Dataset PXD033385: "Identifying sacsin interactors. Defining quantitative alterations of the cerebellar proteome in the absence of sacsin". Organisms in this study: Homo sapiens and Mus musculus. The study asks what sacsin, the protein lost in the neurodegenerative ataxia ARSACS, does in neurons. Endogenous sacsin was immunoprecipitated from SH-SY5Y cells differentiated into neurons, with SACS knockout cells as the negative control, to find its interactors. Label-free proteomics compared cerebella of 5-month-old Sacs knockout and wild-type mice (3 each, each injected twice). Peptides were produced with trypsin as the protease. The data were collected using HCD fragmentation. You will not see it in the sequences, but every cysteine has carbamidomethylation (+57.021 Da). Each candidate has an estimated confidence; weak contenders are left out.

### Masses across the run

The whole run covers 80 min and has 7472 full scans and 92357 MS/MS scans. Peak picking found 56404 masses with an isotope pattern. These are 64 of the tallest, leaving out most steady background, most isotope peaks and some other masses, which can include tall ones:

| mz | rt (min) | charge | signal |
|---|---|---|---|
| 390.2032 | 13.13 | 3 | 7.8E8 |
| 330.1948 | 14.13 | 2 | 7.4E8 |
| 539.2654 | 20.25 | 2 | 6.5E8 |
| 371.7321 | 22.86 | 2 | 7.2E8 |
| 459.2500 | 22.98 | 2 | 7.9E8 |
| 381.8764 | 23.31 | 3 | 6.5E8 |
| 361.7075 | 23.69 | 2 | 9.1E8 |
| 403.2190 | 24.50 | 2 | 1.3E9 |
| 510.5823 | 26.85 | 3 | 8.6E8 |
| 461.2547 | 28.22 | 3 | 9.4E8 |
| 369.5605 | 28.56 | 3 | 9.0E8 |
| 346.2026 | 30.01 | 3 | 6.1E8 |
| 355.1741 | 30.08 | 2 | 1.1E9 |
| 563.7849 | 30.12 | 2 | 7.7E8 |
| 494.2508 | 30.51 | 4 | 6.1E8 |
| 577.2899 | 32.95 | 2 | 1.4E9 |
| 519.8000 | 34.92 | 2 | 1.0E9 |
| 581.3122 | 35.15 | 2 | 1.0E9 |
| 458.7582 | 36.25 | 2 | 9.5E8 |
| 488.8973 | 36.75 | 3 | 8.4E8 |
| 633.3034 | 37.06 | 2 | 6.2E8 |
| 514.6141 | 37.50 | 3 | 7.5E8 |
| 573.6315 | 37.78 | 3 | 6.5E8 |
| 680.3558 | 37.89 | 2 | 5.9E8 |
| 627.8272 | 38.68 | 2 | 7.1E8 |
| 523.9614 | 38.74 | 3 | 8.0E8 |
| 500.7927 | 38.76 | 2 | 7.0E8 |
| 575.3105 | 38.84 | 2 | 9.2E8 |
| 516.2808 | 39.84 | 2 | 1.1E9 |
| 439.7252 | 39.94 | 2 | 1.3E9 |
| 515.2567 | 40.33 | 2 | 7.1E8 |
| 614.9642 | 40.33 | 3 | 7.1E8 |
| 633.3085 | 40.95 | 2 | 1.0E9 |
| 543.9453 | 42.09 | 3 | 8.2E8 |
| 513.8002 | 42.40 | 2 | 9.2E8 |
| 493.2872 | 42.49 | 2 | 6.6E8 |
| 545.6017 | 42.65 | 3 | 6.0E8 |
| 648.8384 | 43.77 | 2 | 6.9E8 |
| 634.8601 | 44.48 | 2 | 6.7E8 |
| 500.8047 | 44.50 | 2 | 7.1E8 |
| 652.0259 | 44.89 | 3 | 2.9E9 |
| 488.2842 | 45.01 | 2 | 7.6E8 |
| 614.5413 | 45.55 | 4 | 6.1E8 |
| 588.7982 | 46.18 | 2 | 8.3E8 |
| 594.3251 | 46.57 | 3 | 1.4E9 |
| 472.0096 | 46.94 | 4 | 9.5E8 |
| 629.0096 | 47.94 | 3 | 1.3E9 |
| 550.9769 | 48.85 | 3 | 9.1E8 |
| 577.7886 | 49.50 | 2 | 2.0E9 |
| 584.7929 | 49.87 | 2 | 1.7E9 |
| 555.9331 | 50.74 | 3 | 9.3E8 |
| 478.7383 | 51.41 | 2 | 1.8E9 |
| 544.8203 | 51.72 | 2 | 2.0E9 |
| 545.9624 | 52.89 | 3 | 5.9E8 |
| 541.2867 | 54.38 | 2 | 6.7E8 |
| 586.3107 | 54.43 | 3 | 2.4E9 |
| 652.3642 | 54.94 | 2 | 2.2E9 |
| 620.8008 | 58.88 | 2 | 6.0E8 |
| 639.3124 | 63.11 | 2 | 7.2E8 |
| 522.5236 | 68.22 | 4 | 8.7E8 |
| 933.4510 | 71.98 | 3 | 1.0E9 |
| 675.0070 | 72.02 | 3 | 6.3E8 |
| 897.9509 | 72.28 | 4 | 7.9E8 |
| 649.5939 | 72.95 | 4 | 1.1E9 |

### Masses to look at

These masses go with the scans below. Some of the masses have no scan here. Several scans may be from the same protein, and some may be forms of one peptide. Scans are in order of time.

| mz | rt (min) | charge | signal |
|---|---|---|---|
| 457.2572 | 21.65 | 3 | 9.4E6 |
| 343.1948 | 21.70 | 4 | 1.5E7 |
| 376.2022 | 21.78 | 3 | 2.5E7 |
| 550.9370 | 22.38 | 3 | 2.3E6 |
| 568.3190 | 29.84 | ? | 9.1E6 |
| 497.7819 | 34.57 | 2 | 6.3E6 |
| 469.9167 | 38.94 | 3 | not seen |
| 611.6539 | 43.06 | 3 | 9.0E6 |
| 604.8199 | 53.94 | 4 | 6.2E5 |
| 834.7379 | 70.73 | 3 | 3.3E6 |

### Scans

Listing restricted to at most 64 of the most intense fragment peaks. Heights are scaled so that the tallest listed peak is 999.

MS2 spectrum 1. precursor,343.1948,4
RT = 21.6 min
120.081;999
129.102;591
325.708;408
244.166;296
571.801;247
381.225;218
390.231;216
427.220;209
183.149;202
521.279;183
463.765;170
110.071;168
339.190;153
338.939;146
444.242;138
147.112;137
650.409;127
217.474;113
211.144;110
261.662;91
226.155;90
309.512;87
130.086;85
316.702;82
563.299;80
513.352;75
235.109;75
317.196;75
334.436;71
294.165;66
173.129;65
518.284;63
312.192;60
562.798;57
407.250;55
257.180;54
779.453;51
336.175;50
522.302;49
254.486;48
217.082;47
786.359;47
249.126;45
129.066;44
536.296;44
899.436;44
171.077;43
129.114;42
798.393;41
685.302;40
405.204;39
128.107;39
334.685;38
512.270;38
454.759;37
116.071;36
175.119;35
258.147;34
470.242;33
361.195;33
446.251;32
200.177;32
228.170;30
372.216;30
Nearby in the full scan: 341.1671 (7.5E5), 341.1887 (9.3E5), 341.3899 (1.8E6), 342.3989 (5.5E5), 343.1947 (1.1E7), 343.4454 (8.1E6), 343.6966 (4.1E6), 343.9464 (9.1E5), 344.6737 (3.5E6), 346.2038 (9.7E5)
Peaks accounted for:
147.112 y1 +K
244.166 y2 +P
513.352 y4 +RI
257.180 y4++
650.409 y5 +H
325.708 y5++
217.474 y5+++
779.453 y6 +E
390.231 y6++
463.765 y7++ +F
309.512 y7+++
521.279 y8++ +D
571.801 y9++ +T
228.170 b2 +KV
444.242 b4 +TD
129.102 y1-H2O
130.086 y1-NH3
226.155 y2-H2O
317.196 y5-NH3++
381.225 y6-H2O++
454.759 y7-H2O++
512.270 y8-H2O++
562.798 y9-H2O++
211.144 b2-NH3
312.192 b3-NH3
427.220 b4-NH3
200.177 a2
338.939 parent-NH3++++
217.082 int TD
294.165 int HR
407.250 int HRI
536.296 int EHRI
110.071 imm. H
120.081 imm. F
129.114 imm. R
339.190 parent-NH3++++ isotope
Hits:
1. KVTDFEHRIPK (high)
Protein: ATP-dependent 6-phosphofructokinase, platelet type (Pfkp, Q9WUA3)

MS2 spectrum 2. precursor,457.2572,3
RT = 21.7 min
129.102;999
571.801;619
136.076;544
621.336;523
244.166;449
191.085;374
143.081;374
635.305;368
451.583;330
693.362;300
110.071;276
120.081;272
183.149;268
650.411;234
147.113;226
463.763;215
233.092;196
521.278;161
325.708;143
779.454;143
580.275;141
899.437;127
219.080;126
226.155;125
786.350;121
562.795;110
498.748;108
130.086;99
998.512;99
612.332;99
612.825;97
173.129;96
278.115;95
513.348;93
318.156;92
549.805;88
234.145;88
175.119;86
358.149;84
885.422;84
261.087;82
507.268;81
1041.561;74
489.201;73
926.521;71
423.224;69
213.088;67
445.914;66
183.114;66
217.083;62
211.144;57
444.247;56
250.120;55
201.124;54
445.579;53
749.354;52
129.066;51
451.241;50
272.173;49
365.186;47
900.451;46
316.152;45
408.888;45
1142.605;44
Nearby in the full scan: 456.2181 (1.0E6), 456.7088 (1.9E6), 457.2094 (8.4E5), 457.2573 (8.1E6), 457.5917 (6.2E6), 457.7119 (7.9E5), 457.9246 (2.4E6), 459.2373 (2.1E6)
The same neutral mass as scan 1, at another charge and at about the same time. Shared peaks include scan 1's y2, y4, y5, y5++, y6, y7++, y8++ and y9++.
Peaks accounted for:
147.113 y1 +K
244.166 y2 +P
513.348 y4 +RI
650.411 y5 +H
325.708 y5++
779.454 y6 +E
926.521 y7 +F
463.763 y7++
521.278 y8++ +D
1142.605 y9 +T
571.801 y9++
621.336 y10++ +V
444.247 b4
507.268 b8++
612.332 b10++ +IP
129.102 y1-H2O
130.086 y1-NH3
226.155 y2-H2O
562.795 y9-H2O++
612.825 y10-NH3++
211.144 b2-NH3
498.748 b8-NH3++
451.583 parent-NH3+++
173.129 int VT-CO
183.114 int VT-H2O
201.124 int VT
217.083 int TD
316.152 int VTD
110.071 imm. H
120.081 imm. F
Hits:
1. KVTDFEHRIPK (high)
Protein: ATP-dependent 6-phosphofructokinase, platelet type (Pfkp, Q9WUA3)

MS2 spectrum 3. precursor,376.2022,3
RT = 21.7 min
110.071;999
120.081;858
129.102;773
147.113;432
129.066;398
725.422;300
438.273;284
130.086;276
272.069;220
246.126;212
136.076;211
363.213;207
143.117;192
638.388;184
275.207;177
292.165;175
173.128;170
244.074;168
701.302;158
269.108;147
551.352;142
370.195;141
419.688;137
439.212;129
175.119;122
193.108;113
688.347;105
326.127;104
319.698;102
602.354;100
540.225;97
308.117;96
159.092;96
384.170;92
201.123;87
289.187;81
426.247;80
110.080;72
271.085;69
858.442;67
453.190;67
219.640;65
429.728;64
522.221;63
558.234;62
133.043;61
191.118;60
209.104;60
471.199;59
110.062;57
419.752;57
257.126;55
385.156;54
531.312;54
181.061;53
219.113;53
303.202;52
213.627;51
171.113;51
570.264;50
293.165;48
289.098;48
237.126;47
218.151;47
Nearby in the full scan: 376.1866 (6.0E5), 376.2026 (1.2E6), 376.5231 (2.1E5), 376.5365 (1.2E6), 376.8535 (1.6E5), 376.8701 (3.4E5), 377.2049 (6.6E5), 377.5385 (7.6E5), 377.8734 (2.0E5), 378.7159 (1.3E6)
Peaks accounted for:
147.113 y1 +K
275.207 y2 +K
438.273 y3 +Y
219.640 y3++
551.352 y4 +L
638.388 y5 +S
319.698 y5++
725.422 y6 +S
363.213 y6++
419.752 y7++ +L
289.098 b2 +QC
129.102 y1-H2O
130.086 y1-NH3
271.085 b2-H2O
272.069 b2-NH3
384.170 b3-H2O
385.156 b3-NH3
471.199 b4-H2O
558.234 b5-H2O
370.195 parent-H2O+++
133.043 imm. C(cam)
136.076 imm. Y
Hits:
1. QCLSSLYKK (high)
Protein: COP9 signalosome complex subunit 3 (Cops3, O88543)
Looks chimeric with: HMGLFDHAAK, 3+, precursor 376.19. Ions: y2 218.151, b2 269.108, y3 289.187, b3 326.127, y4 426.247, b4 439.212

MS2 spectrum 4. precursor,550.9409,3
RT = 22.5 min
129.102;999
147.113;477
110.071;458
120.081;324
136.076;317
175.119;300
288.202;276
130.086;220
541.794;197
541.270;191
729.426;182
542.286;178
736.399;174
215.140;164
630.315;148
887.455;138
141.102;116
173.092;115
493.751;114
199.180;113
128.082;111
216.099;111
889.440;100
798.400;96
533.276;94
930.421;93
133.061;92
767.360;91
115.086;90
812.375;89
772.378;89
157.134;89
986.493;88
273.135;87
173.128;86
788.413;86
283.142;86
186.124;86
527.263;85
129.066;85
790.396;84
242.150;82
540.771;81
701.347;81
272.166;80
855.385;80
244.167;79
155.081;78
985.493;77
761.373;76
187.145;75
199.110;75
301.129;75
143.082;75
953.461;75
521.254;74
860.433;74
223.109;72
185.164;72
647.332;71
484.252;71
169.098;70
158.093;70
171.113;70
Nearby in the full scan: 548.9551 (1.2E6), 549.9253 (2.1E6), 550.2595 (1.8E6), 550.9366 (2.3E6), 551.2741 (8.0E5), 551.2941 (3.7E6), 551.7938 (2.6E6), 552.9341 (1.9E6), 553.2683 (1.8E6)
Peaks accounted for: no ion series assigned
Hits: no peptide assigned

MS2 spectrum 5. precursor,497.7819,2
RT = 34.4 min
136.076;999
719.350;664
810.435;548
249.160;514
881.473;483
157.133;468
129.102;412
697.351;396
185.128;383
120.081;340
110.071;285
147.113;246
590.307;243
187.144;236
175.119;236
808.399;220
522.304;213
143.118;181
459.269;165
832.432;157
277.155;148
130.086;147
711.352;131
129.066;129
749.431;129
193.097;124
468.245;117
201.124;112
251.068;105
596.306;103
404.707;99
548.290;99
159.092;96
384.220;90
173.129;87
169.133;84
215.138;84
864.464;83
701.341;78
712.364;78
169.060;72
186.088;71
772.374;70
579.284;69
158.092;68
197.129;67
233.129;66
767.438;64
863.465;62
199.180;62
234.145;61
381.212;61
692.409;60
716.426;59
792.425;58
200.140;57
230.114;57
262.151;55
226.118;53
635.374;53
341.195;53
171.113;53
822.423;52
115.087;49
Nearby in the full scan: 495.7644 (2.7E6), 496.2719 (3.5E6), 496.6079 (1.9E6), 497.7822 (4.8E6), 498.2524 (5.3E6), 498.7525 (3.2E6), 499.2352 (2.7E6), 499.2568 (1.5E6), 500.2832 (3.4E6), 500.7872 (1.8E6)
Peaks accounted for:
147.113 y1 +K
234.145 y2 +S
381.212 y3 +F
468.245 y4 +S
596.306 y5 +Q
697.351 y6 +T
810.435 y7 +L
881.473 y8 +A
185.128 b2 +IA
129.102 y1-H2O
130.086 y1-NH3
792.425 y7-H2O
863.465 y8-H2O
157.133 a2
120.081 imm. F
Hits:
1. IALTQSFSK (high)
Protein: Disco interacting protein 2 homolog C (Dip2c, E9PWR4) (or a close relative)

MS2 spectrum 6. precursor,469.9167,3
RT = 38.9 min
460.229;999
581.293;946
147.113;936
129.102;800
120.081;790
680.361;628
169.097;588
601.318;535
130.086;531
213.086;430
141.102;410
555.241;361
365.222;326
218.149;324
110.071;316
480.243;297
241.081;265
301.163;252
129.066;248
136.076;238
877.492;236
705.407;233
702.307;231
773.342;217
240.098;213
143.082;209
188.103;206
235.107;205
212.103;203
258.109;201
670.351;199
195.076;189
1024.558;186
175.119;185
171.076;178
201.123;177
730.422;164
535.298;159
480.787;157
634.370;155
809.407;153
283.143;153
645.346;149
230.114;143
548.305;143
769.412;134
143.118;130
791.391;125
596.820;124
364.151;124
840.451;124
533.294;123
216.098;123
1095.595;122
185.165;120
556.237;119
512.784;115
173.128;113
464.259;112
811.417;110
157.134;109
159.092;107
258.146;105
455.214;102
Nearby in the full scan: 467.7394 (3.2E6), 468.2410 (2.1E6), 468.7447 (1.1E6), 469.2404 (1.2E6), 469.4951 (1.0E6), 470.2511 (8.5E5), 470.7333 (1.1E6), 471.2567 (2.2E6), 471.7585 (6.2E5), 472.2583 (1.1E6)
Peaks accounted for:
147.113 y1 +K
730.422 y6
877.492 y7 +F
1024.558 y8 +F
512.784 y8++
1095.595 y9 +A
548.305 y9++
596.820 y10++ +P
216.098 b2 +NT
129.102 y1-H2O
130.086 y1-NH3
188.103 a2
120.081 imm. F
Hits:
1. NTPAFFAERLNK (high)
Protein: Annexin A11 (Anxa11, P97384)

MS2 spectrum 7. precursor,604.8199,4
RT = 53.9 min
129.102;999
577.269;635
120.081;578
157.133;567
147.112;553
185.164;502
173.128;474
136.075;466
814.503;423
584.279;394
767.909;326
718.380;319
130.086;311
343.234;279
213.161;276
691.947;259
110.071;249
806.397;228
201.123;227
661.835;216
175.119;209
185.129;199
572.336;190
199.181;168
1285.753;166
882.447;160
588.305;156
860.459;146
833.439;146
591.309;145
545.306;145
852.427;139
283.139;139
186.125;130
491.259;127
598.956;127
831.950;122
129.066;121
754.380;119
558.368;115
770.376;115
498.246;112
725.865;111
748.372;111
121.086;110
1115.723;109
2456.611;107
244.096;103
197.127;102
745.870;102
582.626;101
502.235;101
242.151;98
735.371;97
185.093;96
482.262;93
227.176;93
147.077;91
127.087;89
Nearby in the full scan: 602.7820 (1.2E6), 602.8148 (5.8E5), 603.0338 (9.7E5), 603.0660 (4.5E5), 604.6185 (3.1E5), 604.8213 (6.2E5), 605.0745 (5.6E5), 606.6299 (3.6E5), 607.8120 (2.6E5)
Peaks accounted for:
147.112 y1 +K
591.309 y5
833.439 y7 +IE
588.305 y10++ +GER
661.835 y11++ +F
718.380 y12++ +L
767.909 y13++ +V
831.950 y14++ +Q
860.459 y15++ +G
584.279 b5
754.380 b7 +LG
882.447 b8 +Q
491.259 b9++ +V
129.102 y1-H2O
130.086 y1-NH3
147.077 y2-NH3++
482.262 b9-H2O++
120.081 imm. F
136.075 imm. Y
121.086 imm. F isotope
Hits:
1. RPSENLGQVLFGERIEPSPYK (high)
Protein: Transmembrane 9 superfamily member 2 (Tm9sf2, P58021)

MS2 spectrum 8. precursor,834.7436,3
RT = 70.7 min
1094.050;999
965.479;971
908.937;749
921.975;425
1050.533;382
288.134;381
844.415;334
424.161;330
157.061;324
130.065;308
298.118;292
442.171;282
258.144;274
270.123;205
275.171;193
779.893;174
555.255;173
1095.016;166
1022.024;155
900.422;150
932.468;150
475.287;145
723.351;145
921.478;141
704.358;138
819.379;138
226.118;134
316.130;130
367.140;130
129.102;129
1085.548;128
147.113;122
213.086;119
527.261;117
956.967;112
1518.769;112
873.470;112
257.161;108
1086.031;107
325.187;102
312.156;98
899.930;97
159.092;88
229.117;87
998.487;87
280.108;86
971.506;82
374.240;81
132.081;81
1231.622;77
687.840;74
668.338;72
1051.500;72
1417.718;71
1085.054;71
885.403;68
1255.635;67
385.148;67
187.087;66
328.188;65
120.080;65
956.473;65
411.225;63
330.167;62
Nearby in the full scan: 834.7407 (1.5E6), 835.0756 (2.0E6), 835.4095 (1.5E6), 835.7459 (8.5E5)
Peaks accounted for:
147.113 y1 +K
275.171 y2 +Q
374.240 y3 +V
475.287 y4 +T
704.358 y6 +ND
819.379 y7 +D
932.468 y8 +I
687.840 y12++
723.351 y13++ +A
779.893 y14++ +L
844.415 y15++ +E
908.937 y16++ +E
965.479 y17++ +L
1022.024 y18++ +L
1050.533 y19++ +G
1094.050 y20++ +S
316.130 b2 +EW
899.930 b16++
129.102 y1-H2O
257.161 y2-H2O
258.144 y2-NH3
900.422 y16-NH3++
956.473 y17-H2O++
298.118 b2-H2O
385.148 b3-H2O
442.171 b4-H2O
555.255 b5-H2O
668.338 b6-H2O
288.134 a2
229.117 int DI
159.092 imm. W
956.967 y17-H2O++ isotope
Hits:
1. EWSGLLEELARNGDIDNDTVQK (high)
Protein: ATP-dependent 6-phosphofructokinase, platelet type (Pfkp, Q9WUA3)

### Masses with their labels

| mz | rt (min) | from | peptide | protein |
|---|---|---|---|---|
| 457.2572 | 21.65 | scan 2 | KVTDFEHRIPK | Pfkp |
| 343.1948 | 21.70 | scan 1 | KVTDFEHRIPK | Pfkp |
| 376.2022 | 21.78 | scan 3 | QCLSSLYKK | Cops3 |
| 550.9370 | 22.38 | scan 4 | not assigned | - |
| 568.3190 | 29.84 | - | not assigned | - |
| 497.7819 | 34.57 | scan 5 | IALTQSFSK | Dip2c (or a close relative) |
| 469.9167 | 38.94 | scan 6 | NTPAFFAERLNK | Anxa11 |
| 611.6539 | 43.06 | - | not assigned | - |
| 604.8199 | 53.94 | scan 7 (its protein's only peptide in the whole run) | RPSENLGQVLFGERIEPSPYK | Tm9sf2 (rests on one peptide) |
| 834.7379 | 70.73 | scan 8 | EWSGLLEELARNGDIDNDTVQK | Pfkp |

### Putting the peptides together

- Scans 1, 2 and 8: 2 peptides of ATP-dependent 6-phosphofructokinase, platelet type (Pfkp, Q9WUA3). These scans cover residues 139-160 and 736-746 of its 784 residues.